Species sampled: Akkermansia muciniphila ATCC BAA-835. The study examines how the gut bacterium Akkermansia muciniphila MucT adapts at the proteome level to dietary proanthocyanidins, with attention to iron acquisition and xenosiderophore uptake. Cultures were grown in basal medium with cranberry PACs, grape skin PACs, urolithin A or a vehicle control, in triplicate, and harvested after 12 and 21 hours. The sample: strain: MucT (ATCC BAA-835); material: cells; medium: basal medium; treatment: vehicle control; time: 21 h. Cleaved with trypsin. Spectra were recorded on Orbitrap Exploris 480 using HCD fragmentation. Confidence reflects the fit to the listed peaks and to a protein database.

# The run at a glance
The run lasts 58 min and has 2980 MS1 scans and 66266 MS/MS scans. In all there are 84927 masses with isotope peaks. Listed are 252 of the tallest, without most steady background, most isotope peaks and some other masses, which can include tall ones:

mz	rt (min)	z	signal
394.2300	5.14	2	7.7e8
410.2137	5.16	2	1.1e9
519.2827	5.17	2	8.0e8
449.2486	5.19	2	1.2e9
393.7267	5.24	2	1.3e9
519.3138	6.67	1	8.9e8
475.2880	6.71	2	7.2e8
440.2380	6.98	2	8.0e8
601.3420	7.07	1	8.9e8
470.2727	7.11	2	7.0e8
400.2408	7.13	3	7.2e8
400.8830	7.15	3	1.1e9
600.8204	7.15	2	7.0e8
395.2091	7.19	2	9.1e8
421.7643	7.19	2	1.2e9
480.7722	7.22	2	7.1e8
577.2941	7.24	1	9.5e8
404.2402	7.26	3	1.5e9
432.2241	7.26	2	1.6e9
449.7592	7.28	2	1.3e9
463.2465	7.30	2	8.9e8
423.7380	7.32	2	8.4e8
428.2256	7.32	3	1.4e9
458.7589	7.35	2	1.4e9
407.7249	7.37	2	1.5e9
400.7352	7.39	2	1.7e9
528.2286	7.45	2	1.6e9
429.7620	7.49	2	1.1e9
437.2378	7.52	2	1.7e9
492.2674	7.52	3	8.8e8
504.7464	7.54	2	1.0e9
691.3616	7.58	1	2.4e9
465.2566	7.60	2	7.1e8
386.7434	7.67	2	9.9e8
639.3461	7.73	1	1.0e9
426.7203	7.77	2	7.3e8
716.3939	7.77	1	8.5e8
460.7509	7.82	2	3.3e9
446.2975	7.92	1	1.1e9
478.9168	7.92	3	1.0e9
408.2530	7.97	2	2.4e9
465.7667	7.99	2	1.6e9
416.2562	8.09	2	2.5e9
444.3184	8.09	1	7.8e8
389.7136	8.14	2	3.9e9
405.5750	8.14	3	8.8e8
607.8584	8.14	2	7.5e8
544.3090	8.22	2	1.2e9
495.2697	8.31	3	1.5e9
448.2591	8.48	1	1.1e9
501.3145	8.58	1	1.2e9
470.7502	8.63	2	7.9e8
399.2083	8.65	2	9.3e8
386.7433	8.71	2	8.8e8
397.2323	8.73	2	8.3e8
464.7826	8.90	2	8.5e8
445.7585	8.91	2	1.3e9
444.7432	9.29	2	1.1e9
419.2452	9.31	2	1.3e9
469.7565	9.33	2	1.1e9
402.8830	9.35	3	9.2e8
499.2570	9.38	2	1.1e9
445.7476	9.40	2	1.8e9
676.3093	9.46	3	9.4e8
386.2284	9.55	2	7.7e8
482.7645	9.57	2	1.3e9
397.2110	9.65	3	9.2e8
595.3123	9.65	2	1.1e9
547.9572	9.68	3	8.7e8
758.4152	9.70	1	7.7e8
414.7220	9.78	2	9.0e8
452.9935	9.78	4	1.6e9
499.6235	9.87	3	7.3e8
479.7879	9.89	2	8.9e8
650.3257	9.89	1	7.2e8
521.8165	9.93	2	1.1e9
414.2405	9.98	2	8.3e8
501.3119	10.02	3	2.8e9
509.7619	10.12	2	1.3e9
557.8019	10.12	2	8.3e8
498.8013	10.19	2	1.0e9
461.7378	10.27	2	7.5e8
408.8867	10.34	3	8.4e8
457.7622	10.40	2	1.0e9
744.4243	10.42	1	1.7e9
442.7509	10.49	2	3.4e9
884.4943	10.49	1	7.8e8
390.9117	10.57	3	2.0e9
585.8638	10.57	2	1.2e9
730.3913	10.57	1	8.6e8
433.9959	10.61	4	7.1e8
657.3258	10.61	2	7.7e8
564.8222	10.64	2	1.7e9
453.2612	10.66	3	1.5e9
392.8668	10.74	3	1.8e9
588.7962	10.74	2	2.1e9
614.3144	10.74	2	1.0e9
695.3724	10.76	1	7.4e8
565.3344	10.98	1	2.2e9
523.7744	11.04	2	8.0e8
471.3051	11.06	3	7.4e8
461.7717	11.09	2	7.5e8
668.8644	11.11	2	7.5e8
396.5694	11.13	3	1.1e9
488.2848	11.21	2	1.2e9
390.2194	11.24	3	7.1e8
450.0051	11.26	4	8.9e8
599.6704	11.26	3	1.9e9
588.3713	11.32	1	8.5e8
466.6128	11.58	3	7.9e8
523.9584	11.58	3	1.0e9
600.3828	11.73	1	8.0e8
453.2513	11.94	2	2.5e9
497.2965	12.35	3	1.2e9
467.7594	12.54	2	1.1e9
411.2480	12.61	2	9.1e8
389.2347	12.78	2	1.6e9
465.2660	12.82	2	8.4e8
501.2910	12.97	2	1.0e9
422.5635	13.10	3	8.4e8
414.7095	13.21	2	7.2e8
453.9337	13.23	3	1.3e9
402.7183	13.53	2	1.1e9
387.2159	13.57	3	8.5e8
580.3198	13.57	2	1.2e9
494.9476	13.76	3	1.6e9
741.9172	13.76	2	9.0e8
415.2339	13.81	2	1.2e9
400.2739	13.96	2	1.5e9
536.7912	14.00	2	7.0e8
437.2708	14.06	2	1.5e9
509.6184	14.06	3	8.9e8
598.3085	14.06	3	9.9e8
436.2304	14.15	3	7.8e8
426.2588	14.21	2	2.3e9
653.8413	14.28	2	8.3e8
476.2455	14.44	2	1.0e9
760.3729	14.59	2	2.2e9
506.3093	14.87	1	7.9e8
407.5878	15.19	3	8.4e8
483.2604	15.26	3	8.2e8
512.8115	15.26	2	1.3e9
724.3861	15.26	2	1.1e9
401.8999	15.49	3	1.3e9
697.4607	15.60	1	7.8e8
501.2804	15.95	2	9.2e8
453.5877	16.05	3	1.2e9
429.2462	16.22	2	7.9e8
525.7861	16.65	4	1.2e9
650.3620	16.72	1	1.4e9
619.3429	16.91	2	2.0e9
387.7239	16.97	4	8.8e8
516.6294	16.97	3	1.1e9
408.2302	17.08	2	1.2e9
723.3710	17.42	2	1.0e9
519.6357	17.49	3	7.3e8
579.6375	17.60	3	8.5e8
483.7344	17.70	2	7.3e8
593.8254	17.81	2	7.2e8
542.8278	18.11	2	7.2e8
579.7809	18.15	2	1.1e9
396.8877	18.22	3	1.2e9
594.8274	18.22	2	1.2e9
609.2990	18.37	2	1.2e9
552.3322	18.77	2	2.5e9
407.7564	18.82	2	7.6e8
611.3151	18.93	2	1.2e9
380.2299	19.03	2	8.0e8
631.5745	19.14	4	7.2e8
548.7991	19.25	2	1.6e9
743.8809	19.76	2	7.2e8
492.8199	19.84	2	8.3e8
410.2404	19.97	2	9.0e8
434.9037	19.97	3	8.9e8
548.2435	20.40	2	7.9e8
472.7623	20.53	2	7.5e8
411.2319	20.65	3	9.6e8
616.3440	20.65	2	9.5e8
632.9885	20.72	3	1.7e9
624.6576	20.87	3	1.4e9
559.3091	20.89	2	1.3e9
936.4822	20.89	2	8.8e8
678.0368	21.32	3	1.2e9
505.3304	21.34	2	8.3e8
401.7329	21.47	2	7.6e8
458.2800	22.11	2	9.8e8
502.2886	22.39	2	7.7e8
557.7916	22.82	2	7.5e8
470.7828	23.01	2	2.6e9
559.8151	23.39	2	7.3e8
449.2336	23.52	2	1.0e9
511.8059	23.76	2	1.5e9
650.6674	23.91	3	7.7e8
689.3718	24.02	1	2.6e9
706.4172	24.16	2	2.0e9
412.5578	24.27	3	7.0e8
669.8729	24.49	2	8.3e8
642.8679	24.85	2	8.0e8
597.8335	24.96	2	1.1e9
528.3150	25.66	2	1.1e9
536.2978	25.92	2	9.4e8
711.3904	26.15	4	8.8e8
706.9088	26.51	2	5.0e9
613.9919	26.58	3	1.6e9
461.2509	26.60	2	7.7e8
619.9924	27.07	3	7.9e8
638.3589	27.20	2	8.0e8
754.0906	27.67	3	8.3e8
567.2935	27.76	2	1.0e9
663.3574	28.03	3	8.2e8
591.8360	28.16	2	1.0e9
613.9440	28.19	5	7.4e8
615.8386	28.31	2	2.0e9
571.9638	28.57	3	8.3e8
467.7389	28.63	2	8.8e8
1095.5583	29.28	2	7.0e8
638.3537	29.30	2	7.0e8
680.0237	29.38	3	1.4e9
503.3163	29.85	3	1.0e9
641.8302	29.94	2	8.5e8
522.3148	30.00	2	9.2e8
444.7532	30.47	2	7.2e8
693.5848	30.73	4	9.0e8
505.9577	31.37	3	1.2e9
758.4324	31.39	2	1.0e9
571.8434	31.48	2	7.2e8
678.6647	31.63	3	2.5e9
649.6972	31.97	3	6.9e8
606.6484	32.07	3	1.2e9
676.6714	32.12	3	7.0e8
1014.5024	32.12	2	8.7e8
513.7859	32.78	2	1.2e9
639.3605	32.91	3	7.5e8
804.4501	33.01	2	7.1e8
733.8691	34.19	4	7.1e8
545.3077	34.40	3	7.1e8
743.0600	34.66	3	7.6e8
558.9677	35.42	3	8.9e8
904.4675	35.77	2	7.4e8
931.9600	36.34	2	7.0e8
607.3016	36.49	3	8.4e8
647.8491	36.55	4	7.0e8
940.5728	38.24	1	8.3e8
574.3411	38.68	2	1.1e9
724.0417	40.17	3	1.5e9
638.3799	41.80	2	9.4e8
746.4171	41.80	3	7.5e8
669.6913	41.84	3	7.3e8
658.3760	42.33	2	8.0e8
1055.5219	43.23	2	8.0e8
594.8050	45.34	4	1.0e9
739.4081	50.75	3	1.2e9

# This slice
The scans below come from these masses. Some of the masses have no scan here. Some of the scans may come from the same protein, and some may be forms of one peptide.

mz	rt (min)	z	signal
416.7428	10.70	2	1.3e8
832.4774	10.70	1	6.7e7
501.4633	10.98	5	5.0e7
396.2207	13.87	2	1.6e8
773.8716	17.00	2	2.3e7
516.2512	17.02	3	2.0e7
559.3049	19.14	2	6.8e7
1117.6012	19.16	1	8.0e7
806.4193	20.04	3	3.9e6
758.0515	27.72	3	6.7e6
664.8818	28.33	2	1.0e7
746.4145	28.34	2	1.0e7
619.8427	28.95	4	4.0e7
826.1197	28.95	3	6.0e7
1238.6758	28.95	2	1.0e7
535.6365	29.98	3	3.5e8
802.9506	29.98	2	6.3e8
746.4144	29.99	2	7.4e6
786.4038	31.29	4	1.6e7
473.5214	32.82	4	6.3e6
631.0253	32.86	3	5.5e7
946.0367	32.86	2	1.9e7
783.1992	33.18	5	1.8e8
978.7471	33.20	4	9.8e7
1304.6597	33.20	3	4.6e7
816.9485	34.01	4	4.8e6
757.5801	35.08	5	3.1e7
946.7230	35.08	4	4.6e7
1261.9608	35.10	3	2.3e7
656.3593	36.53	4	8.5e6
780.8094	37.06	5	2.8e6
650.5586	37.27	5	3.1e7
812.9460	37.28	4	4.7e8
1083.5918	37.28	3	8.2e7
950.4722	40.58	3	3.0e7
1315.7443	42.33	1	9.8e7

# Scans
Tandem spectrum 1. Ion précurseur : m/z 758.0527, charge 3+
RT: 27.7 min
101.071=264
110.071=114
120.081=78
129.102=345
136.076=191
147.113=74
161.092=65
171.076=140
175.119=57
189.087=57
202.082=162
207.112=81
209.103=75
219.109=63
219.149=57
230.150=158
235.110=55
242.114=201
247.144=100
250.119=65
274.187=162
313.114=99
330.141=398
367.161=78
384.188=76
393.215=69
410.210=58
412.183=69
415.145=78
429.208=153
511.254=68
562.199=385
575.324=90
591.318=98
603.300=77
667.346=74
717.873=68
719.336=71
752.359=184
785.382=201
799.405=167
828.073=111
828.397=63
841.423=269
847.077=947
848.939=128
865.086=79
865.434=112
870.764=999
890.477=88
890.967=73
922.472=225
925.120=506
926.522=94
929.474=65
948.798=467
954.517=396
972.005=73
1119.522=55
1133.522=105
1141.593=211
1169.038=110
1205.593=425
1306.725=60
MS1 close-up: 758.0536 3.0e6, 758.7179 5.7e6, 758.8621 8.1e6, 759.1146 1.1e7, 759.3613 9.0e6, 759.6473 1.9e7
Identified fragments: y1 at 147.113, y3 at 393.215, y5 at 591.318, y11 at 1205.593, y11^2+ at 603.300, y12^2+ at 667.346, y13^2+ at 717.873, y14^2+ at 799.405, y15^2+ at 848.939, y16^2+ at 922.472, y17^2+ at 972.005, b2 at 202.082, b3 at 330.141, b4 at 429.208, b15^2+ at 841.423, y1-H2O at 129.102, y2-CH4SO at 230.150, y11-CH4SO at 1141.593, y16-CH4SO^2+ at 890.477, b3-NH3 at 313.114, b4-NH3 at 412.183, FVY internal at 410.210, FVYT internal at 511.254, imm Q at 101.071, imm F at 120.081, imm Y at 136.076
Peptide call: SNQVFVYTKPGMDITPTVM(+15.99)K
Confidence: 85%
Other candidates: SNQVFVYTKPGM(+15.99)DITPTVMK, 10%
The site of the modification is ambiguous.

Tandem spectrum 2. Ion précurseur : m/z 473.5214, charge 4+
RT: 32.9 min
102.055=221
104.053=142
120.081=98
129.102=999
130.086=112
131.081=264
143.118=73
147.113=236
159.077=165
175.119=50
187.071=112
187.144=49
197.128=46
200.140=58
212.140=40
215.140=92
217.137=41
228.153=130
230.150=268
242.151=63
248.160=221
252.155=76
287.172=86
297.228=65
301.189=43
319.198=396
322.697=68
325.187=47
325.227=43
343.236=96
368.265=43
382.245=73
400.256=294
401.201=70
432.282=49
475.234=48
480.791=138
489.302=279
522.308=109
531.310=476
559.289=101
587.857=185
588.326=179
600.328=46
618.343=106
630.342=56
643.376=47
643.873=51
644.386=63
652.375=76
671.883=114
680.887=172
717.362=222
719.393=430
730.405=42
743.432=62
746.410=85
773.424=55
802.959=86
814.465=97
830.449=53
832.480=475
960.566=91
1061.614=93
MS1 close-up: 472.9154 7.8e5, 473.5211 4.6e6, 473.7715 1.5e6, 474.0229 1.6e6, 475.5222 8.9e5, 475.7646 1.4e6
Identified fragments: y1 at 147.113, y2 at 248.160, y3 at 319.198, y4 at 432.282, y5 at 489.302, y6 at 618.343, y7 at 719.393, y8 at 832.480, y9 at 960.566, y9^2+ at 480.791, y10 at 1061.614, y10^2+ at 531.310, y11^2+ at 587.857, y12^2+ at 652.375, y13^2+ at 680.887, y14^2+ at 746.410, y15^2+ at 802.959, b2 at 159.077, b3 at 287.172, b4 at 400.256, b6 at 588.326, b7 at 717.362, b8 at 830.449, b14^2+ at 730.405, y1-H2O at 129.102, y1-NH3 at 130.086, y2-H2O at 230.150, y3-H2O at 301.189, y6-H2O at 600.328, y8-H2O at 814.465, y10-H2O^2+ at 522.308, y12-H2O^2+ at 643.376, y12-NH3^2+ at 643.873, y13-H2O^2+ at 671.883, b4-H2O at 382.245, a2 at 131.081, GE internal at 187.071, IT-CO internal at 187.144, IT-H2O internal at 197.128, AK internal at 200.140, IT internal at 215.140, GIA internal at 242.151, ITK internal at 343.236, GEIT internal at 401.201, imm E at 102.055, imm M at 104.053
Peptide call: SAKIMGEITKITEGIATK
Confidence: 99%
Other candidates: none in contention

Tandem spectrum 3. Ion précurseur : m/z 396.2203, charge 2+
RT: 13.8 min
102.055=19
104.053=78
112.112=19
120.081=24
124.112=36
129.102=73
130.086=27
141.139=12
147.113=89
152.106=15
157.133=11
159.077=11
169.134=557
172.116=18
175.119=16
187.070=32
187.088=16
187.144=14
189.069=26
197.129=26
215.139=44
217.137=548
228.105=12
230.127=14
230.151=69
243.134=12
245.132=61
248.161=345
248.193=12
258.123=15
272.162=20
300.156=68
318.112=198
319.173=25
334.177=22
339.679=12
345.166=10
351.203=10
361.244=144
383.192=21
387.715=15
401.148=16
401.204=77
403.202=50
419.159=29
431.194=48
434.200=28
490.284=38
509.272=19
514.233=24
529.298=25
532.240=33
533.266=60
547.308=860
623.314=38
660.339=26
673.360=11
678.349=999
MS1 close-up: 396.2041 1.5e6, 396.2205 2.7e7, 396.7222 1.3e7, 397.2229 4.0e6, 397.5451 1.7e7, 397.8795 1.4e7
Identified fragments: y1 at 147.113, y2 at 248.161, y3 at 361.244, y4 at 490.284, y5 at 547.308, y6 at 678.349, y6^2+ at 339.679, b2 at 245.132, b4 at 431.194, y1-H2O at 129.102, y1-NH3 at 130.086, y2-H2O at 230.151, y5-H2O at 529.298, y6-H2O at 660.339, a2 at 217.137, a4 at 403.202, GE-CO internal at 159.077, GE internal at 187.070, IT-CO internal at 187.144, MG internal at 189.069, IT-H2O internal at 197.129, IT internal at 215.139, EI internal at 243.134, GEI internal at 300.156, MGE internal at 318.112, GEIT internal at 401.204, imm E at 102.055, imm M at 104.053
Peptide call: IMGEITK
Confidence: 50%
Other candidates: LMGELTK, 50%
Mass alone cannot separate the I and L versions.

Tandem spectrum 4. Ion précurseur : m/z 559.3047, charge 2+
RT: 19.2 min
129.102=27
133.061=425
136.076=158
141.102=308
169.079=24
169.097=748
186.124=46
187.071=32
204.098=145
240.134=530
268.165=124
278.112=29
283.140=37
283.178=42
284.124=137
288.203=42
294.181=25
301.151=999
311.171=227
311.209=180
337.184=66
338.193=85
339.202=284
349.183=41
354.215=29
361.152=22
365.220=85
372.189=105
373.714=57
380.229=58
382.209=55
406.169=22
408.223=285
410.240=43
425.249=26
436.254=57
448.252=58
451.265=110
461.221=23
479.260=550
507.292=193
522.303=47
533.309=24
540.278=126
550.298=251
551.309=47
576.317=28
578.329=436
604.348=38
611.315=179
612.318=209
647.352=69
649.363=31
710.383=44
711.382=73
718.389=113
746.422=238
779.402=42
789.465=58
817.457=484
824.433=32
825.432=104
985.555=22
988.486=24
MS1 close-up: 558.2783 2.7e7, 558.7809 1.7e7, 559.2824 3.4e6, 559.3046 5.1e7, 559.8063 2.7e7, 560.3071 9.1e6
Identified fragments: y1 at 133.061, y2 at 204.098, y3 at 301.151, y4 at 372.189, y6 at 540.278, y7 at 611.315, y9 at 779.402, b2 at 169.097, b3 at 240.134, b4 at 339.202, b5 at 436.254, b6 at 507.292, b7 at 578.329, b9 at 746.422, b10 at 817.457, b12 at 985.555, y2-NH3 at 187.071, y3-H2O at 283.140, y3-NH3 at 284.124, a2 at 141.102, a4 at 311.209, a10 at 789.465, precursor-H2O^2+ at 550.298, PAV internal at 268.165, AAPA internal at 311.171, PAAP internal at 337.184, PAVP internal at 365.220, PAAPA internal at 408.223, PAAPAA internal at 479.260
Peptide call: APAVPAAPAAPAN
Confidence: 99%
Other candidates: none in contention
Another precursor seems to contribute: AGYNVYVSSR/2 at m/z 558.28, with y3 at 349.183, b4 at 406.169, y4 at 448.252, y6 at 710.383

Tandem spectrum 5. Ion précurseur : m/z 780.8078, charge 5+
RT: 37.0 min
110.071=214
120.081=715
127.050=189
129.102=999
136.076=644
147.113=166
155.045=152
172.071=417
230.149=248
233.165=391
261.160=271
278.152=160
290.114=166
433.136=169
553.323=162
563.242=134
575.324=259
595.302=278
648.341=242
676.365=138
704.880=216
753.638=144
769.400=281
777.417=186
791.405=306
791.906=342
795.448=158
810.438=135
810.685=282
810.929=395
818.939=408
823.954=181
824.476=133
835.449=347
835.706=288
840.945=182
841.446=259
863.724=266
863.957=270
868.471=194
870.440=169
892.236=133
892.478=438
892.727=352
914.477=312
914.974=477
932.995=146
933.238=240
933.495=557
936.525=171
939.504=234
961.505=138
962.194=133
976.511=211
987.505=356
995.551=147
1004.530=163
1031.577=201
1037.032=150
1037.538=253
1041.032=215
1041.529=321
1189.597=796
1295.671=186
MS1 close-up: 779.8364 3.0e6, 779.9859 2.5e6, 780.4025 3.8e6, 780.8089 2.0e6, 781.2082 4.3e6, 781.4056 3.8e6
Identified fragments: y1 at 147.113, y2 at 278.152, y5 at 575.324, y6 at 676.365, y11 at 1189.597, y11^2+ at 595.302, y14^2+ at 791.405, y15^2+ at 840.945, y16^2+ at 914.477, y26^3+ at 961.505, y34^5+ at 769.400, b2 at 172.071, b5 at 563.242, b18^2+ at 987.505, b19^2+ at 1037.032, y1-H2O at 129.102, b2-NH3 at 155.045, b4-NH3 at 433.136, b17-NH3^2+ at 914.974, imm F at 120.081, imm Y at 136.076, y14^2+ iso1 at 791.906, y15^2+ iso1 at 841.446, b19^2+ iso1 at 1037.538
Peptide call: GNYDLVLDKSAQALRSNQVFVYTKPGMDITPTVMK
Confidence: 90%
Other candidates: none in contention

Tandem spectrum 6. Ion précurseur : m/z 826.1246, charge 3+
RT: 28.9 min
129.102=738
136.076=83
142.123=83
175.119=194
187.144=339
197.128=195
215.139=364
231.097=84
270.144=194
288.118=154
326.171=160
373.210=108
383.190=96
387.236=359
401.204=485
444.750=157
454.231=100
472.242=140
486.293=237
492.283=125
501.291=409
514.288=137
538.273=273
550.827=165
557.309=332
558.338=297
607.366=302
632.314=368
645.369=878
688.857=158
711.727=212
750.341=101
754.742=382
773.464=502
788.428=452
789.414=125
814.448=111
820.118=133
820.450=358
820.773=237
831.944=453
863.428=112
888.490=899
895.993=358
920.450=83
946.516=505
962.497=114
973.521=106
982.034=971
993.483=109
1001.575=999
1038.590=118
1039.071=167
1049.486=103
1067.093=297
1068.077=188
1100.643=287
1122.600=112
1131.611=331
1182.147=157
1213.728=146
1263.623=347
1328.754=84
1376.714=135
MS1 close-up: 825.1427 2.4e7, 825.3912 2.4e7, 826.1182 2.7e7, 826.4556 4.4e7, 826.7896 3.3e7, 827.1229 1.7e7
Identified fragments: y1 at 175.119, y5 at 558.338, y6 at 645.369, y7 at 773.464, y7^2+ at 387.236, y8 at 888.490, y8^2+ at 444.750, y9 at 1001.575, y9^2+ at 501.291, y10 at 1100.643, y10^2+ at 550.827, y11 at 1213.728, y11^2+ at 607.366, y12 at 1328.754, y15^2+ at 831.944, y16^2+ at 895.993, y17^2+ at 946.516, y18^2+ at 982.034, y20^2+ at 1067.093, y20^3+ at 711.727, y21^2+ at 1131.611, y21^3+ at 754.742, y22^3+ at 788.428, b2 at 215.139, b4 at 401.204, b5 at 514.288, b12 at 1263.623, b12^2+ at 632.314, b13 at 1376.714, b13^2+ at 688.857, y9-H2O^2+ at 492.283, y18-NH3^2+ at 973.521, y21-H2O^2+ at 1122.600, b2-H2O at 197.128, b3-H2O at 326.171, b4-H2O at 383.190, a2 at 187.144, a4 at 373.210, a5 at 486.293, precursor-H2O^3+ at 820.118, precursor-NH3^3+ at 820.450, TE internal at 231.097, TEG internal at 288.118, imm Y at 136.076
Peptide call: ITEGIATKGNYDLVLDKSAQALR
Confidence: 90%
Other candidates: none in contention

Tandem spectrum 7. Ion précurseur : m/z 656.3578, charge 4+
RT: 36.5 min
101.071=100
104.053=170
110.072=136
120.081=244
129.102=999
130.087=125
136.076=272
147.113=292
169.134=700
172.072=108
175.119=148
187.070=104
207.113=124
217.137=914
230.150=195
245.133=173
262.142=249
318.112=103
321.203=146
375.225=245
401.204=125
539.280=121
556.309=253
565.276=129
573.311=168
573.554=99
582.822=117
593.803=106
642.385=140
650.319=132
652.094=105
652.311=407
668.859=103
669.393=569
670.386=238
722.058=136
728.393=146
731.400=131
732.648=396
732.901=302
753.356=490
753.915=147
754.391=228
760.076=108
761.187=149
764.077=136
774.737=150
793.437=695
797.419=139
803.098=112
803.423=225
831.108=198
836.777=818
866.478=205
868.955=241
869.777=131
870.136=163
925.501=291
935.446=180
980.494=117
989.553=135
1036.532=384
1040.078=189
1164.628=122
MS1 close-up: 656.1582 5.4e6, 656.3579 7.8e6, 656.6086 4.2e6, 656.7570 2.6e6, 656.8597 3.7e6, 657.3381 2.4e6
Identified fragments: y1 at 147.113, y2 at 262.142, y3 at 375.225, y9 at 1036.532, y10 at 1164.628, y10^2+ at 582.822, y12^2+ at 668.859, y14^2+ at 753.915, y16^2+ at 868.955, y17^2+ at 925.501, y18^2+ at 989.553, y19^2+ at 1040.078, y20^3+ at 731.400, y22^3+ at 793.437, b2 at 245.133, y1-H2O at 129.102, y1-NH3 at 130.087, a2 at 217.137, precursor-NH3^4+ at 652.094, MGE internal at 318.112, GEIT internal at 401.204, imm M at 104.053, imm Y at 136.076
Peptide call: IMGEITKITEGIATKGNYDLVLDK
Confidence: 99%
Other candidates: none in contention

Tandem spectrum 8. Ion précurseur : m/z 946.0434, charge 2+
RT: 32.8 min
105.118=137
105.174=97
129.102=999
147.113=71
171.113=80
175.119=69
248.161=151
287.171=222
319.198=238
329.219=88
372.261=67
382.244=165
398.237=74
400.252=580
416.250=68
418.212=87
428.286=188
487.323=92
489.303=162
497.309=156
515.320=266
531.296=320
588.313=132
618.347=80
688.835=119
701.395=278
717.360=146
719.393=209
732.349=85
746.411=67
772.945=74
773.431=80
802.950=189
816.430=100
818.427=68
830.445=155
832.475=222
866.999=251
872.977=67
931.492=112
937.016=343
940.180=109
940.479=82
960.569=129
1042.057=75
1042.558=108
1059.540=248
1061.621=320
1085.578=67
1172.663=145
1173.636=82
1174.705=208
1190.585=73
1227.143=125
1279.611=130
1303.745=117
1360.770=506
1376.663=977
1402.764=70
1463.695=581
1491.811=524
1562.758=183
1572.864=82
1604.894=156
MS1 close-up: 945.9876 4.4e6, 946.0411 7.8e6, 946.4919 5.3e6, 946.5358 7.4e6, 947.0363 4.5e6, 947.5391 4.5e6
Same neutral mass as scan 2, in a different charge state and at about the same time. Recurring here: scan 2's y5, y6, y7, y8, y9, y10, y14^2+ and y15^2+.
Identified fragments: y1 at 147.113, y2 at 248.161, y3 at 319.198, y5 at 489.303, y6 at 618.347, y7 at 719.393, y8 at 832.475, y9 at 960.569, y10 at 1061.621, y11 at 1174.705, y12 at 1303.745, y13 at 1360.770, y14 at 1491.811, y14^2+ at 746.411, y15 at 1604.894, y15^2+ at 802.950, y16^2+ at 866.999, b3 at 287.171, b4 at 400.252, b5 at 531.296, b6 at 588.313, b7 at 717.360, b8 at 830.445, b9 at 931.492, b11 at 1172.663, b13 at 1402.764, b15 at 1572.864, b17^2+ at 872.977, y1-H2O at 129.102, b4-H2O at 382.244, b10-NH3 at 1042.558, a4 at 372.261, GI internal at 171.113
Peptide call: SAKIMGEITKITEGIATK
Confidence: 90%
Other candidates: none in contention
Another precursor seems to contribute: KSIVSPGYGWDLGELNR/2 at m/z 945.99, with y1 at 175.119, b3 at 329.219, b4 at 428.286, b5 at 515.320, y6 at 701.395, b11 at 1190.585, y11 at 1279.611, y12 at 1376.663, y13 at 1463.695, y14 at 1562.758

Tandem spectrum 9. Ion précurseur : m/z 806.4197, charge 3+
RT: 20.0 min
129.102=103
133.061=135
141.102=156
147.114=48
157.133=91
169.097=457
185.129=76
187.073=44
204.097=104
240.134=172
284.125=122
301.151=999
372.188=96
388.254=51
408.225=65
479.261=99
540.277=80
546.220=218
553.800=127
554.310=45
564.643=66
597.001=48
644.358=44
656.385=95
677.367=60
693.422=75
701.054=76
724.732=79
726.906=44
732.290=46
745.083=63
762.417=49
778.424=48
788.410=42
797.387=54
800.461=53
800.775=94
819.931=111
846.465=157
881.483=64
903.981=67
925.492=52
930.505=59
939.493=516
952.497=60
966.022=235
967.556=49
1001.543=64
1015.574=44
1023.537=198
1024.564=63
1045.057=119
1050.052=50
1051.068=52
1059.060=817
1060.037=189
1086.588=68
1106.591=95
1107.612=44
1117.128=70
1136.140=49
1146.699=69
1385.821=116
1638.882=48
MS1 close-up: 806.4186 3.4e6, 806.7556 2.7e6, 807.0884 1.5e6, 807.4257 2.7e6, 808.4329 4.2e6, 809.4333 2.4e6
Against scan 4, this peptide measures about 1299.64 Da heavier. The peaks in common include scan 4's y1, y2, y3, y4 and y6.
Identified fragments: y1 at 133.061, y2 at 204.097, y3 at 301.151, y4 at 372.188, y6 at 540.277, b2 at 187.073, b3 at 284.125, b7 at 732.290, b16^2+ at 819.931, b18^2+ at 903.981, b19^2+ at 939.493, b21^2+ at 1023.537, b22^2+ at 1059.060, y20-NH3^2+ at 966.022, b22-H2O^2+ at 1050.052, AP-CO internal at 141.102, AP internal at 169.097, APA internal at 240.134, PAAPA internal at 408.225, PAAPAA internal at 479.261, PEGFD internal at 546.220
Peptide call: DAPEGFDPSKKKAPAVPAAPAAPAN
Confidence: 90%
Other candidates: none in contention

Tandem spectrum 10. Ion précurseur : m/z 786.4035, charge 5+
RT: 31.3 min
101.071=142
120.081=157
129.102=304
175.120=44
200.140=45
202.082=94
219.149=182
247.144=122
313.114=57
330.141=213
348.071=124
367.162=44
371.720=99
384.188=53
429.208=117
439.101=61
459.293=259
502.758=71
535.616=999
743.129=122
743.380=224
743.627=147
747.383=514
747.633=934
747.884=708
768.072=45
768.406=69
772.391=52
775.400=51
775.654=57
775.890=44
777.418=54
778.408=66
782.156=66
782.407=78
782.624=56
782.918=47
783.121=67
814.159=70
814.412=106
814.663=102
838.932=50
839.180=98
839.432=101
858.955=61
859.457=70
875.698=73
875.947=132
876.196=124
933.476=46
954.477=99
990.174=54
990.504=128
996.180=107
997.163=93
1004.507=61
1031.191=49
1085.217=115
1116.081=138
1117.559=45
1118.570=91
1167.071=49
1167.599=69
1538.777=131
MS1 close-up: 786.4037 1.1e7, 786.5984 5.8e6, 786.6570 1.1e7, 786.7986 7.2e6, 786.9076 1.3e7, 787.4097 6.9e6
Relative to scan 1, this peptide measures about 1655.84 Da heavier. The peaks in common include that scan's b2, b3 and b4.
Identified fragments: y4 at 459.293, y7 at 778.408, y9 at 1004.507, y9^2+ at 502.758, y20^2+ at 1116.081, y26^3+ at 954.477, y27^3+ at 997.163, y29^3+ at 1085.217, b2 at 202.082, b3 at 330.141, b4 at 429.208, y1-H2O at 129.102, b3-NH3 at 313.114, b20-H2O^2+ at 1118.570, imm Q at 101.071, imm F at 120.081
Peptide call: SNQVFVYTKPGM(+15.99)DITPTVMKELNKDAPEGFDPSKK
Confidence: 85%
Other candidates: none in contention

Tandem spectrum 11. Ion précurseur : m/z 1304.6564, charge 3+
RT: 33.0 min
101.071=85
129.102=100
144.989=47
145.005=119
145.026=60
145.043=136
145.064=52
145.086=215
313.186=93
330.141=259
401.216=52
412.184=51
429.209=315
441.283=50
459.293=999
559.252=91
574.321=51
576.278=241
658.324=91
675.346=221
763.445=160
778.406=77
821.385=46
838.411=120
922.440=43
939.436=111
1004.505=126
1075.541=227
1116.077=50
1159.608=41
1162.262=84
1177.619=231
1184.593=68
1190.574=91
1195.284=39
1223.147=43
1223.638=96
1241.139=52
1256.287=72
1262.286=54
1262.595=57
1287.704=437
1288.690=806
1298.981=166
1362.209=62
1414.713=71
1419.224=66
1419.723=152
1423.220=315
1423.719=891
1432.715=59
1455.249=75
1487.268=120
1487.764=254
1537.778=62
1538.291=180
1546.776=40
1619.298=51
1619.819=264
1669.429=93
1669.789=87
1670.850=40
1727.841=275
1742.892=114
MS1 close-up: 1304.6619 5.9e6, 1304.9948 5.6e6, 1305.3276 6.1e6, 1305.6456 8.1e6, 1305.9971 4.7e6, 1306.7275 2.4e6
Against scan 10, the neutral mass is about 16.03 Da lighter. Recurring here: that scan's b3, b4, y4, y7, y9 and y20^2+.
Identified fragments: y4 at 459.293, y5 at 574.321, y7 at 778.406, y9 at 1004.505, y10 at 1075.541, y11 at 1190.574, y13 at 1432.715, y20^2+ at 1116.077, y22^2+ at 1223.147, y26^2+ at 1423.220, y27^2+ at 1487.268, y28^2+ at 1537.778, y29^2+ at 1619.298, b3 at 330.141, b4 at 429.209, b5 at 576.278, b6 at 675.346, b7 at 838.411, b25^2+ at 1419.224, y1-H2O at 129.102, y4-H2O at 441.283, y13-H2O at 1414.713, b4-NH3 at 412.184, b5-NH3 at 559.252, b6-NH3 at 658.324, b7-NH3 at 821.385, b8-NH3 at 922.440, a4 at 401.216, precursor-NH3^3+ at 1298.981, PSK internal at 313.186, imm Q at 101.071, b25^2+ iso1 at 1419.723, y26^2+ iso1 at 1423.719, y27^2+ iso1 at 1487.764, y28^2+ iso1 at 1538.291
Peptide call: SNQVFVYTKPGMDITPTVMKELNKDAPEGFDPSKK
Confidence: 90%
Other candidates: none in contention

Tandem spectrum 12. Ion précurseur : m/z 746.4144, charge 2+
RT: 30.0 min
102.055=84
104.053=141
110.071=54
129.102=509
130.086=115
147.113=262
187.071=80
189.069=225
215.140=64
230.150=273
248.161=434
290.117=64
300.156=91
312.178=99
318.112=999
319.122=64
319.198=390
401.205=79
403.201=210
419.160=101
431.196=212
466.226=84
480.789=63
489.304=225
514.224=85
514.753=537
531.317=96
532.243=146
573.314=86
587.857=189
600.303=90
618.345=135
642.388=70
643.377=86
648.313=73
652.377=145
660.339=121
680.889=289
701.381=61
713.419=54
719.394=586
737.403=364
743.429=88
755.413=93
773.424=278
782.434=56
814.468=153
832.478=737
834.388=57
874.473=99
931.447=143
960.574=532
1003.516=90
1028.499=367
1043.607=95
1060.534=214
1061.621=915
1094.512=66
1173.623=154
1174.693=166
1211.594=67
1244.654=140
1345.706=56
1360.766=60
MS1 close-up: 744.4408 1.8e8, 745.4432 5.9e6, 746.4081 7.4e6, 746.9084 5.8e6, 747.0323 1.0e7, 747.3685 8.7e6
Against scan 2, the neutral mass is about 399.24 Da lighter. Shared peaks include that scan's y8, y9, y9^2+, y10, y10^2+, y11^2+, y12^2+ and y13^2+. Shifted by that mass: that scan's b7 to 318.112 (b3 here), b8 to 431.196 (b4 here).
Identified fragments: y1 at 147.113, y2 at 248.161, y3 at 319.198, y5 at 489.304, y6 at 618.345, y7 at 719.394, y8 at 832.478, y9 at 960.574, y9^2+ at 480.789, y10 at 1061.621, y10^2+ at 531.317, y11^2+ at 587.857, y12^2+ at 652.377, y13 at 1360.766, y13^2+ at 680.889, b2 at 189.069, b3 at 318.112, b4 at 431.196, b5 at 532.243, b6 at 660.339, b7 at 773.424, b8 at 874.473, b9 at 1003.516, b10 at 1060.534, b11 at 1173.623, b12 at 1244.654, b13 at 1345.706, y1-H2O at 129.102, y1-NH3 at 130.086, y2-H2O at 230.150, y7-H2O at 701.381, y8-H2O at 814.468, y10-H2O at 1043.607, y12-H2O^2+ at 643.377, b7-H2O at 755.413, a3 at 290.117, a4 at 403.201, precursor-H2O^2+ at 737.403, GE internal at 187.071, IT internal at 215.140, GEI internal at 300.156, GEIT internal at 401.205, imm E at 102.055, imm M at 104.053
Peptide call: MGEITKITEGIATK
Confidence: 99%
Other candidates: none in contention

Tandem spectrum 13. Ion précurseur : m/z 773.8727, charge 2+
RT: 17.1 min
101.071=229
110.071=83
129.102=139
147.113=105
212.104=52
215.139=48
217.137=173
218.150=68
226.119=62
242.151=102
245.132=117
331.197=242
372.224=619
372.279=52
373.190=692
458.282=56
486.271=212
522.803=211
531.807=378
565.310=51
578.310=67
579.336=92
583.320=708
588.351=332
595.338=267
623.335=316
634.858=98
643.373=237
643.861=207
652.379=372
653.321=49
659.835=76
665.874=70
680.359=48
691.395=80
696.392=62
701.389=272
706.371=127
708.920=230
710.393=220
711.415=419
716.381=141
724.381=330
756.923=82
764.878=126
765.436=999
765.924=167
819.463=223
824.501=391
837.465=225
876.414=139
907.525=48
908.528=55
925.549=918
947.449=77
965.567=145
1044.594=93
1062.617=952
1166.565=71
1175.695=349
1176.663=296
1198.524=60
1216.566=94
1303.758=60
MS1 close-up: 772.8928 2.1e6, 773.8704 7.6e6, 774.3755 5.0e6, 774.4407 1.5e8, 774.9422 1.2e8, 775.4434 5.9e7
Identified fragments: y1 at 147.113, y3 at 331.197, y8 at 876.414, y9 at 947.449, b11 at 1216.566, y1-H2O at 129.102, b6-H2O at 653.321, b11-H2O at 1198.524, a2 at 215.139, precursor-H2O^2+ at 764.878
Peptide call: ELNKDAPEGFDPSK
Confidence: 90%
Other candidates: none in contention
Another precursor seems to contribute: MLQLHTIKPNPGAK/2 at m/z 774.44, with y2 at 218.150, b2 at 245.132, y4 at 372.224, b3 at 373.190, y5 at 486.271, y6 at 583.320, b5 at 623.335, y7 at 711.415, b6 at 724.381, y8 at 824.501, b7 at 837.465, y9 at 925.549, b8 at 965.567, b9 at 1062.617, y11 at 1175.695, b10 at 1176.663, y12 at 1303.758

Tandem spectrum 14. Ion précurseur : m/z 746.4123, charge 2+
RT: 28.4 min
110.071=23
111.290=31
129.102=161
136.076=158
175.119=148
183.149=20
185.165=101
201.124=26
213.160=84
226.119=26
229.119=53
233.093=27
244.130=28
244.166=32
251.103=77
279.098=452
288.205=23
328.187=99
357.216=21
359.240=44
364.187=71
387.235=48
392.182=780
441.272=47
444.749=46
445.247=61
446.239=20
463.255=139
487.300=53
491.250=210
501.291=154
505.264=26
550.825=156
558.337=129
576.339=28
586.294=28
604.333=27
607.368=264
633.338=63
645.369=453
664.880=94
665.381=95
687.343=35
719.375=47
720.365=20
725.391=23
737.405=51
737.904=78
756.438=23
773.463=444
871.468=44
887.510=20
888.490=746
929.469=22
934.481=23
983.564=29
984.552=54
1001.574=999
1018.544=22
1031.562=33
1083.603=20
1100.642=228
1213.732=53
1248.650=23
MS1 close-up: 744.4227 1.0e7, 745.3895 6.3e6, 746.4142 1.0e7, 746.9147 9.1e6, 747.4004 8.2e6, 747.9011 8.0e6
Against scan 6, the neutral mass is about 984.54 Da lighter. Shared peaks include that scan's y8, y8^2+, y9, y9^2+, y10, y10^2+, y11 and y11^2+. Moved by the same mass: that scan's b13 to 392.182 (b3 here).
Identified fragments: y1 at 175.119, y2 at 288.205, y3 at 359.240, y4 at 487.300, y5 at 558.337, y6 at 645.369, y7 at 773.463, y7^2+ at 387.235, y8 at 888.490, y8^2+ at 444.749, y9 at 1001.574, y9^2+ at 501.291, y10 at 1100.642, y10^2+ at 550.825, y11 at 1213.732, y11^2+ at 607.368, y12^2+ at 664.880, b2 at 279.098, b3 at 392.182, b4 at 491.250, b5 at 604.333, b8 at 934.481, y7-NH3 at 756.438, y8-NH3 at 871.468, y9-H2O at 983.564, y9-NH3 at 984.552, a2 at 251.103, a3 at 364.187, a4 at 463.255, a5 at 576.339, precursor-H2O^2+ at 737.405, precursor-NH3^2+ at 737.904, LV-CO internal at 185.165, DL-CO internal at 201.124, LV internal at 213.160, DL internal at 229.119, DK internal at 244.130, DLV internal at 328.187, LDK internal at 357.216, DLVL internal at 441.272, imm Y at 136.076, y12^2+ iso1 at 665.381
Peptide call: YDLVLDKSAQALR
Confidence: 99%
Other candidates: none in contention

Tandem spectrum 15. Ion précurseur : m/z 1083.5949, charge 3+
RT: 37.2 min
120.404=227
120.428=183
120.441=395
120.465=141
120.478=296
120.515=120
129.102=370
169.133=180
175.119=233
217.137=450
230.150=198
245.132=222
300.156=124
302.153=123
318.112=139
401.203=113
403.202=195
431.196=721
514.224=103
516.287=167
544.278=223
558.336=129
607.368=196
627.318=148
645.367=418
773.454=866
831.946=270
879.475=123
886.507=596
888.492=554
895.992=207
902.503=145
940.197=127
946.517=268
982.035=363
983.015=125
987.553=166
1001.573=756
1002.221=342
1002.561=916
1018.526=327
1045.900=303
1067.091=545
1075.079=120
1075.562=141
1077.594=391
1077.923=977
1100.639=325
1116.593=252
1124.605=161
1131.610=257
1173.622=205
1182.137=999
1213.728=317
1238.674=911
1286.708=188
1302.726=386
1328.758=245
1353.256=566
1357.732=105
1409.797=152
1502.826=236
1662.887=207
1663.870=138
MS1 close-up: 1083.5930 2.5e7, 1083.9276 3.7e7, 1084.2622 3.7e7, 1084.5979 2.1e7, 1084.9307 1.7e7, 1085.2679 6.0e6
Relative to scan 7, the neutral mass is about 626.36 Da heavier. The peaks in common include that scan's b2. Shifted by that mass, divided by the ion's charge: that scan's y2 to 888.492 (y8 here), y3 to 1001.573 (y9 here), y9 to 1662.887 (y15 here), y10^2+ to 895.992 (y16^2+ here), y12^2+ to 982.035 (y18^2+ here).
Identified fragments: y1 at 175.119, y5 at 558.336, y6 at 645.367, y7 at 773.454, y8 at 888.492, y9 at 1001.573, y10 at 1100.639, y11 at 1213.728, y11^2+ at 607.368, y12 at 1328.758, y15 at 1662.887, y15^2+ at 831.946, y16^2+ at 895.992, y17^2+ at 946.517, y18^2+ at 982.035, y20^2+ at 1067.091, y21^2+ at 1131.610, y22^2+ at 1182.137, y25^2+ at 1353.256, y26^2+ at 1409.797, y28^2+ at 1502.826, y28^3+ at 1002.221, y29^3+ at 1045.900, b2 at 245.132, b3 at 302.153, b4 at 431.196, b5 at 544.278, b8 at 886.507, b9 at 987.553, b10 at 1116.593, b11 at 1173.622, b12 at 1286.708, b13 at 1357.732, b17^2+ at 879.475, b19^2+ at 1018.526, b20^2+ at 1075.079, b21^2+ at 1124.605, b23^2+ at 1238.674, b6-H2O at 627.318, a2 at 217.137, a4 at 403.202, a5 at 516.287, precursor-H2O^3+ at 1077.594, precursor-NH3^3+ at 1077.923, TK internal at 230.150, GEI internal at 300.156, MGE internal at 318.112, GEIT internal at 401.203, y28^3+ iso1 at 1002.561
Peptide call: IMGEITKITEGIATKGNYDLVLDKSAQALR
Confidence: 99%
Other candidates: none in contention

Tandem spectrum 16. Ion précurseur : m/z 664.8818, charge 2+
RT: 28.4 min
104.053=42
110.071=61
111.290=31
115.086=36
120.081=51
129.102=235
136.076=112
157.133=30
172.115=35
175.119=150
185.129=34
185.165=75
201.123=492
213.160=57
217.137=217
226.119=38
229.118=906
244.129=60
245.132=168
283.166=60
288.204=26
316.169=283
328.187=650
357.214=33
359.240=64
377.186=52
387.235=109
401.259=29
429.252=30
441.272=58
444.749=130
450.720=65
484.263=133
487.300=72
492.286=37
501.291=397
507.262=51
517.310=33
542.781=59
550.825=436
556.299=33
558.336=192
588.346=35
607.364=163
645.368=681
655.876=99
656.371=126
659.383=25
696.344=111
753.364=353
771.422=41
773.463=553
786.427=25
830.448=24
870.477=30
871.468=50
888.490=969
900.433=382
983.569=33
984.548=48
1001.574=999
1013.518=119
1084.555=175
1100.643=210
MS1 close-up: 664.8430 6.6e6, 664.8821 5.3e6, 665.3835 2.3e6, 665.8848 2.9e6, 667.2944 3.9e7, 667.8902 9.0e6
Against scan 14, this peptide measures about 163.06 Da lighter. The two peak together, so the shorter may have broken off the longer in the ion source. The peaks in common include that scan's y7^2+, y8, y8^2+, y9, y9^2+, y10, y10^2+ and y11^2+. Moved by the same mass: scan 14's b3 to 229.118 (b2 here), b4 to 328.187 (b3 here), b5 to 441.272 (b4 here), b8 to 771.422 (b7 here).
Identified fragments: y1 at 175.119, y2 at 288.204, y3 at 359.240, y4 at 487.300, y5 at 558.336, y6 at 645.368, y7 at 773.463, y7^2+ at 387.235, y8 at 888.490, y8^2+ at 444.749, y9 at 1001.574, y9^2+ at 501.291, y10 at 1100.643, y10^2+ at 550.825, y11^2+ at 607.364, b2 at 229.118, b3 at 328.187, b4 at 441.272, b5 at 556.299, b7 at 771.422, y8-H2O at 870.477, y8-NH3 at 871.468, y9-H2O at 983.569, y9-NH3 at 984.548, y9-H2O^2+ at 492.286, a2 at 201.123, precursor-H2O^2+ at 655.876, precursor-NH3^2+ at 656.371, AL-CO internal at 157.133, AL internal at 185.129, LV-CO internal at 185.165, LV internal at 213.160, DK internal at 244.129, LDK internal at 357.214
Peptide call: DLVLDKSAQALR
Confidence: 99%
Other candidates: none in contention

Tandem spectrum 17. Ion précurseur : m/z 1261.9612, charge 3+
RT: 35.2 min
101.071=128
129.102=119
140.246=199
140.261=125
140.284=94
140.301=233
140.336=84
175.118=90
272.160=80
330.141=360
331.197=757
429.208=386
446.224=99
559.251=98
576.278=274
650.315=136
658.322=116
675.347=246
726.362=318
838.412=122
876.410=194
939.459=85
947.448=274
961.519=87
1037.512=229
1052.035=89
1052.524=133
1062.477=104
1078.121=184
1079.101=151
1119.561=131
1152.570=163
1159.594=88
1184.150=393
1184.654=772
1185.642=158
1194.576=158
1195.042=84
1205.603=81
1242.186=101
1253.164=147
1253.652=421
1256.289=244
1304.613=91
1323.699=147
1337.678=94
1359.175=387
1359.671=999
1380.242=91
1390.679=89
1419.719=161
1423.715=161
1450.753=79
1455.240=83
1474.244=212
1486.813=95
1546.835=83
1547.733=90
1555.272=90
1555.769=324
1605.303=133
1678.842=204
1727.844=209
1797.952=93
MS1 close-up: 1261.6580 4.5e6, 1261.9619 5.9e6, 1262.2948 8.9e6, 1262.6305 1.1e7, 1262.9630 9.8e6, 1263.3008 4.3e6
Compared with scan 11, this peptide measures about 128.09 Da lighter. Recurring here: scan 11's b3, b4, b5, b6 and b7. Moved by the same mass: scan 11's y5 to 446.224 (y4 here), y7 to 650.315 (y6 here), y9 to 876.410 (y8 here), y10 to 947.448 (y9 here), y11 to 1062.477 (y10 here).
Identified fragments: y3 at 331.197, y4 at 446.224, y6 at 650.315, y8 at 876.410, y9 at 947.448, y10 at 1062.477, y12 at 1304.613, y19^2+ at 1052.035, y25^2+ at 1359.175, y28^2+ at 1555.272, b3 at 330.141, b4 at 429.208, b5 at 576.278, b6 at 675.347, b7 at 838.412, b8 at 939.459, b20^2+ at 1119.561, y1-H2O at 129.102, b5-NH3 at 559.251, b6-NH3 at 658.322, precursor-NH3^3+ at 1256.289, imm Q at 101.071, y25^2+ iso1 at 1359.671, y28^2+ iso1 at 1555.769
Peptide call: SNQVFVYTKPGMDITPTVMKELNKDAPEGFDPSK
Confidence: 90%
Other candidates: none in contention

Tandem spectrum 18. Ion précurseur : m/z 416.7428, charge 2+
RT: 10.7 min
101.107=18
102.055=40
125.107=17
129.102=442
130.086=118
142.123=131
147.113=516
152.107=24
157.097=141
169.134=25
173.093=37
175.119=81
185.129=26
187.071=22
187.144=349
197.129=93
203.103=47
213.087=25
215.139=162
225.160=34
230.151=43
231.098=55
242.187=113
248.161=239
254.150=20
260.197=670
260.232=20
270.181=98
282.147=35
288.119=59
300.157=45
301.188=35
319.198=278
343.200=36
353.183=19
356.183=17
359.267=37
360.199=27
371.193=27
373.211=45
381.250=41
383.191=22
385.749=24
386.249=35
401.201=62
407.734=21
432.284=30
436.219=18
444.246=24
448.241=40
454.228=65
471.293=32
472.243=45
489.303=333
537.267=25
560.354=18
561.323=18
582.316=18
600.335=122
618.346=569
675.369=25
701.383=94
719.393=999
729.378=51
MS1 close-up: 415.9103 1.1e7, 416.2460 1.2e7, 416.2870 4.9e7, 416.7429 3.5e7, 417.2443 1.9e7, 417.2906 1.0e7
Relative to scan 12, the neutral mass is about 659.34 Da lighter. Shared peaks include scan 12's y1, y2, y3, y5, y6 and y7. Shifted by that mass: scan 12's b10 to 401.201 (b4 here).
Identified fragments: y1 at 147.113, y2 at 248.161, y3 at 319.198, y4 at 432.284, y5 at 489.303, y6 at 618.346, y7 at 719.393, y7^2+ at 360.199, b2 at 215.139, b4 at 401.201, y1-H2O at 129.102, y1-NH3 at 130.086, y2-H2O at 230.151, y3-H2O at 301.188, y5-H2O at 471.293, y6-H2O at 600.335, y7-H2O at 701.383, b2-H2O at 197.129, b4-H2O at 383.191, a2 at 187.144, a4 at 373.211, precursor-H2O^2+ at 407.734, AT internal at 173.093, IA internal at 185.129, EG internal at 187.071, TE-CO internal at 203.103, TE-H2O internal at 213.087, TE internal at 231.098, EGI-H2O internal at 282.147, TEG internal at 288.119, EGI internal at 300.157, GIAT internal at 343.200, EGIA internal at 371.193, imm K at 101.107, imm E at 102.055
Peptide call: ITEGIATK
Confidence: 99%
Other candidates: none in contention

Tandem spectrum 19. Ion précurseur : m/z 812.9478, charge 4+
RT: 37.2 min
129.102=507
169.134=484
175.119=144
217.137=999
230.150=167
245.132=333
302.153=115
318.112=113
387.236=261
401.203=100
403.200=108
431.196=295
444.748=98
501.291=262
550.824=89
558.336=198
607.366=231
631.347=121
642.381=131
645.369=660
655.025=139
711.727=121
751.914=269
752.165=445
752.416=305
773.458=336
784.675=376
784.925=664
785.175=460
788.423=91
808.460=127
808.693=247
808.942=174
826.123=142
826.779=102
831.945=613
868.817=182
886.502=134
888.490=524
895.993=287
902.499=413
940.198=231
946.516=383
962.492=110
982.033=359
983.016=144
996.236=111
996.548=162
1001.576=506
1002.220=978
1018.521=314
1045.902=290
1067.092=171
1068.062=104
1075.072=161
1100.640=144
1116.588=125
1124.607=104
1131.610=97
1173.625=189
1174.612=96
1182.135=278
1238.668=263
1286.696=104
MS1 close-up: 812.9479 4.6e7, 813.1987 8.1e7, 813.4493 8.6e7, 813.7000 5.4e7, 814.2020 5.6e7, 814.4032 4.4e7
The same neutral mass as scan 15, in a different charge state and at about the same time. Recurring here: that scan's y16^2+, y17^2+, y18^2+, y20^2+, y21^2+, y22^2+, y28^3+ and y29^3+.
Identified fragments: y1 at 175.119, y5 at 558.336, y6 at 645.369, y7 at 773.458, y7^2+ at 387.236, y8 at 888.490, y8^2+ at 444.748, y9 at 1001.576, y9^2+ at 501.291, y10 at 1100.640, y10^2+ at 550.824, y11^2+ at 607.366, y15^2+ at 831.945, y16^2+ at 895.993, y17^2+ at 946.516, y17^3+ at 631.347, y18^2+ at 982.033, y18^3+ at 655.025, y20^2+ at 1067.092, y20^3+ at 711.727, y21^2+ at 1131.610, y22^2+ at 1182.135, y22^3+ at 788.423, y23^3+ at 826.123, y25^3+ at 902.499, y26^3+ at 940.198, y28^3+ at 1002.220, y28^4+ at 751.914, y29^3+ at 1045.902, y29^4+ at 784.675, b2 at 245.132, b3 at 302.153, b4 at 431.196, b8 at 886.502, b10 at 1116.588, b11 at 1173.625, b12 at 1286.696, b19^2+ at 1018.521, b20^2+ at 1075.072, b21^2+ at 1124.607, a2 at 217.137, a4 at 403.200, precursor-NH3^4+ at 808.693, TK internal at 230.150, MGE internal at 318.112, GEIT internal at 401.203, y28^4+ iso1 at 752.165, y28^4+ iso2 at 752.416, y29^4+ iso1 at 784.925, y29^4+ iso2 at 785.175, precursor-NH3^4+ iso1 at 808.942
Peptide call: IMGEITKITEGIATKGNYDLVLDKSAQALR
Confidence: 99%
Other candidates: none in contention

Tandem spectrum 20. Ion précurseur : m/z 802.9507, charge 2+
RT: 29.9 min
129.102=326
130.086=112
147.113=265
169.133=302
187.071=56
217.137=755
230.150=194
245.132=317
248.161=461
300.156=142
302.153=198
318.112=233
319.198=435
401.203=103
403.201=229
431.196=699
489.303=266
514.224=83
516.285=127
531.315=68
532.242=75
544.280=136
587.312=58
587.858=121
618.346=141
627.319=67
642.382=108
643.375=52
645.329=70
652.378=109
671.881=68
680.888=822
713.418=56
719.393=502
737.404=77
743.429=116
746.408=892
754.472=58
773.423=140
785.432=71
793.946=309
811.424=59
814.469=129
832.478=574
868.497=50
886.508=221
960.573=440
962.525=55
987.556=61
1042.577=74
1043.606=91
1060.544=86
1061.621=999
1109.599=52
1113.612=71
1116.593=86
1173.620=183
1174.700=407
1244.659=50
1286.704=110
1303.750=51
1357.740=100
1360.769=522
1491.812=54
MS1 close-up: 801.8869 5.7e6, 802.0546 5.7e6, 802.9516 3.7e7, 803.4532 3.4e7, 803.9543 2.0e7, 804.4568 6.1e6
Relative to scan 12, the neutral mass is about 113.07 Da heavier. The peaks in common include scan 12's y8, y9, y10, y10^2+, y11^2+, y12^2+, y13 and y13^2+. Shifted by that mass: that scan's b3 to 431.196 (b4 here), b4 to 544.280 (b5 here), b5 to 645.329 (b6 here), b6 to 773.423 (b7 here), b7 to 886.508 (b8 here).
Identified fragments: y1 at 147.113, y2 at 248.161, y3 at 319.198, y5 at 489.303, y6 at 618.346, y7 at 719.393, y8 at 832.478, y9 at 960.573, y10 at 1061.621, y10^2+ at 531.315, y11 at 1174.700, y11^2+ at 587.858, y12 at 1303.750, y12^2+ at 652.378, y13 at 1360.769, y13^2+ at 680.888, y14 at 1491.812, y14^2+ at 746.408, b2 at 245.132, b3 at 302.153, b4 at 431.196, b5 at 544.280, b6 at 645.329, b7 at 773.423, b8 at 886.508, b9 at 987.556, b10 at 1116.593, b11 at 1173.620, b11^2+ at 587.312, b12 at 1286.704, b13 at 1357.740, y1-H2O at 129.102, y1-NH3 at 130.086, y2-H2O at 230.150, y8-H2O at 814.469, y10-H2O at 1043.606, y12-H2O^2+ at 643.375, y13-H2O^2+ at 671.881, y14-H2O^2+ at 737.404, b6-H2O at 627.319, b8-H2O at 868.497, a2 at 217.137, a4 at 403.201, a5 at 516.285, precursor-H2O^2+ at 793.946, GE internal at 187.071, GEI internal at 300.156, MGE internal at 318.112, GEIT internal at 401.203
Peptide call: IMGEITKITEGIATK
Confidence: 99%
Other candidates: none in contention

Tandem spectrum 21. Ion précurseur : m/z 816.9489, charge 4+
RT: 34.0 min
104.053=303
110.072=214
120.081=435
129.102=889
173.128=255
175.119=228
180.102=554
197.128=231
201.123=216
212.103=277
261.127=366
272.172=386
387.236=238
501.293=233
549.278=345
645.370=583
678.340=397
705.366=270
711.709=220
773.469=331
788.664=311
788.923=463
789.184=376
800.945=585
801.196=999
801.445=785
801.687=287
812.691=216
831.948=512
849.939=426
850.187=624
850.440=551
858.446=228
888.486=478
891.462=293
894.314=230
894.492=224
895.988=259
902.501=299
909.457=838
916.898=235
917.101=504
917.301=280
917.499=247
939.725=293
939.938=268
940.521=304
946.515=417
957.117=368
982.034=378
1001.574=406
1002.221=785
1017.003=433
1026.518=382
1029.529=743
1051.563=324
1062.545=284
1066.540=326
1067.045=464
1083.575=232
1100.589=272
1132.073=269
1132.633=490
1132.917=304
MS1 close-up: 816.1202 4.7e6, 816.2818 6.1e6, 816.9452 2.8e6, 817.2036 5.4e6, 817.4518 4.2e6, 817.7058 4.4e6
Against scan 15, the neutral mass is about 16.00 Da heavier. The peaks in common include scan 15's y7, y8, y9, y15^2+, y16^2+, y17^2+, y18^2+ and y28^3+. Shifted by that mass, divided by the ion's charge: that scan's b8 to 902.501, b19^2+ to 1026.518.
Identified fragments: y1 at 175.119, y6 at 645.370, y7 at 773.469, y7^2+ at 387.236, y8 at 888.486, y9 at 1001.574, y9^2+ at 501.293, y15^2+ at 831.948, y16^2+ at 895.988, y17^2+ at 946.515, y18^2+ at 982.034, y28^3+ at 1002.221, b2 at 261.127, b8 at 902.501, b19^2+ at 1026.518, b2-CH4SO at 197.128, precursor-CH4SO^4+ at 800.945, precursor-NH3^4+ at 812.691, imm M at 104.053, precursor-CH4SO^4+ iso1 at 801.196, precursor-CH4SO^4+ iso2 at 801.445
Peptide call: IM(+15.99)GEITKITEGIATKGNYDLVLDKSAQALR
Confidence: 90%
Other candidates: none in contention

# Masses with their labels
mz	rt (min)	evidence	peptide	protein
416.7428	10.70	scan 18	ITEGIATK	Outer membrane chaperone Skp (OmpH) (B2UND1)
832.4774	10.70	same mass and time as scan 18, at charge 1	ITEGIATK	Outer membrane chaperone Skp (OmpH) (B2UND1)
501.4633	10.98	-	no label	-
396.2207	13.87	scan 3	IMGEITK (I or L uncertain)	Outer membrane chaperone Skp (OmpH) (B2UND1)
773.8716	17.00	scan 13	ELNKDAPEGFDPSK	Outer membrane chaperone Skp (OmpH) (B2UND1)
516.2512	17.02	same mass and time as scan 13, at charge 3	ELNKDAPEGFDPSK	Outer membrane chaperone Skp (OmpH) (B2UND1)
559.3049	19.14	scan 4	APAVPAAPAAPAN	Outer membrane chaperone Skp (OmpH) (B2UND1)
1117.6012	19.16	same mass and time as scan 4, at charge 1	APAVPAAPAAPAN	Outer membrane chaperone Skp (OmpH) (B2UND1)
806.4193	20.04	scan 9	DAPEGFDPSKKKAPAVPAAPAAPAN	Outer membrane chaperone Skp (OmpH) (B2UND1)
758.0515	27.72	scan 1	SNQVFVYTKPGMDITPTVM(+15.99)K (site uncertain)	Outer membrane chaperone Skp (OmpH) (B2UND1)
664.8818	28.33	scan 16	DLVLDKSAQALR	Outer membrane chaperone Skp (OmpH) (B2UND1)
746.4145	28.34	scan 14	YDLVLDKSAQALR	Outer membrane chaperone Skp (OmpH) (B2UND1)
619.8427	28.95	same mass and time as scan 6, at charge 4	ITEGIATKGNYDLVLDKSAQALR	Outer membrane chaperone Skp (OmpH) (B2UND1)
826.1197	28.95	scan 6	ITEGIATKGNYDLVLDKSAQALR	Outer membrane chaperone Skp (OmpH) (B2UND1)
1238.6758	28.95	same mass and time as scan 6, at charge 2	ITEGIATKGNYDLVLDKSAQALR	Outer membrane chaperone Skp (OmpH) (B2UND1)
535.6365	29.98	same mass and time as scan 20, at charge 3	IMGEITKITEGIATK	Outer membrane chaperone Skp (OmpH) (B2UND1)
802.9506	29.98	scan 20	IMGEITKITEGIATK	Outer membrane chaperone Skp (OmpH) (B2UND1)
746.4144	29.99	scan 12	MGEITKITEGIATK	Outer membrane chaperone Skp (OmpH) (B2UND1)
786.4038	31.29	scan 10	SNQVFVYTKPGM(+15.99)DITPTVMKELNKDAPEGFDPSKK	Outer membrane chaperone Skp (OmpH) (B2UND1)
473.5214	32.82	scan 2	SAKIMGEITKITEGIATK	Outer membrane chaperone Skp (OmpH) (B2UND1)
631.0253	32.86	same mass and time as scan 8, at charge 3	SAKIMGEITKITEGIATK	Outer membrane chaperone Skp (OmpH) (B2UND1)
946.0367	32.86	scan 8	SAKIMGEITKITEGIATK	Outer membrane chaperone Skp (OmpH) (B2UND1)
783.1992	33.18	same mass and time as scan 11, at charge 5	SNQVFVYTKPGMDITPTVMKELNKDAPEGFDPSKK	Outer membrane chaperone Skp (OmpH) (B2UND1)
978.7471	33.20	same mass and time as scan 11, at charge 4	SNQVFVYTKPGMDITPTVMKELNKDAPEGFDPSKK	Outer membrane chaperone Skp (OmpH) (B2UND1)
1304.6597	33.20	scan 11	SNQVFVYTKPGMDITPTVMKELNKDAPEGFDPSKK	Outer membrane chaperone Skp (OmpH) (B2UND1)
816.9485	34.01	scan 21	IM(+15.99)GEITKITEGIATKGNYDLVLDKSAQALR	Outer membrane chaperone Skp (OmpH) (B2UND1)
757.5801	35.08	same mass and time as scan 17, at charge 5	SNQVFVYTKPGMDITPTVMKELNKDAPEGFDPSK	Outer membrane chaperone Skp (OmpH) (B2UND1)
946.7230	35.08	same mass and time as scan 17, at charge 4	SNQVFVYTKPGMDITPTVMKELNKDAPEGFDPSK	Outer membrane chaperone Skp (OmpH) (B2UND1)
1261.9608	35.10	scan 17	SNQVFVYTKPGMDITPTVMKELNKDAPEGFDPSK	Outer membrane chaperone Skp (OmpH) (B2UND1)
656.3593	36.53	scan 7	IMGEITKITEGIATKGNYDLVLDK	Outer membrane chaperone Skp (OmpH) (B2UND1)
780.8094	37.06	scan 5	GNYDLVLDKSAQALRSNQVFVYTKPGMDITPTVMK	Outer membrane chaperone Skp (OmpH) (B2UND1)
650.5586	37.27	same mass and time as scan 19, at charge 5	IMGEITKITEGIATKGNYDLVLDKSAQALR	Outer membrane chaperone Skp (OmpH) (B2UND1)
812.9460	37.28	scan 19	IMGEITKITEGIATKGNYDLVLDKSAQALR	Outer membrane chaperone Skp (OmpH) (B2UND1)
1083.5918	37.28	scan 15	IMGEITKITEGIATKGNYDLVLDKSAQALR	Outer membrane chaperone Skp (OmpH) (B2UND1)
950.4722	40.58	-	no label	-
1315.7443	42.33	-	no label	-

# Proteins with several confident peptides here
- Scans 1, 2, 3, 4, 5, 6, 7, 8, 9, 10, 11, 12, 13, 14, 15, 16, 17, 18, 19, 20 and 21: 17 peptides of Outer membrane chaperone Skp (OmpH) (Amuc_0405, B2UND1). These scans cover residues 130-211 of its 211 residues.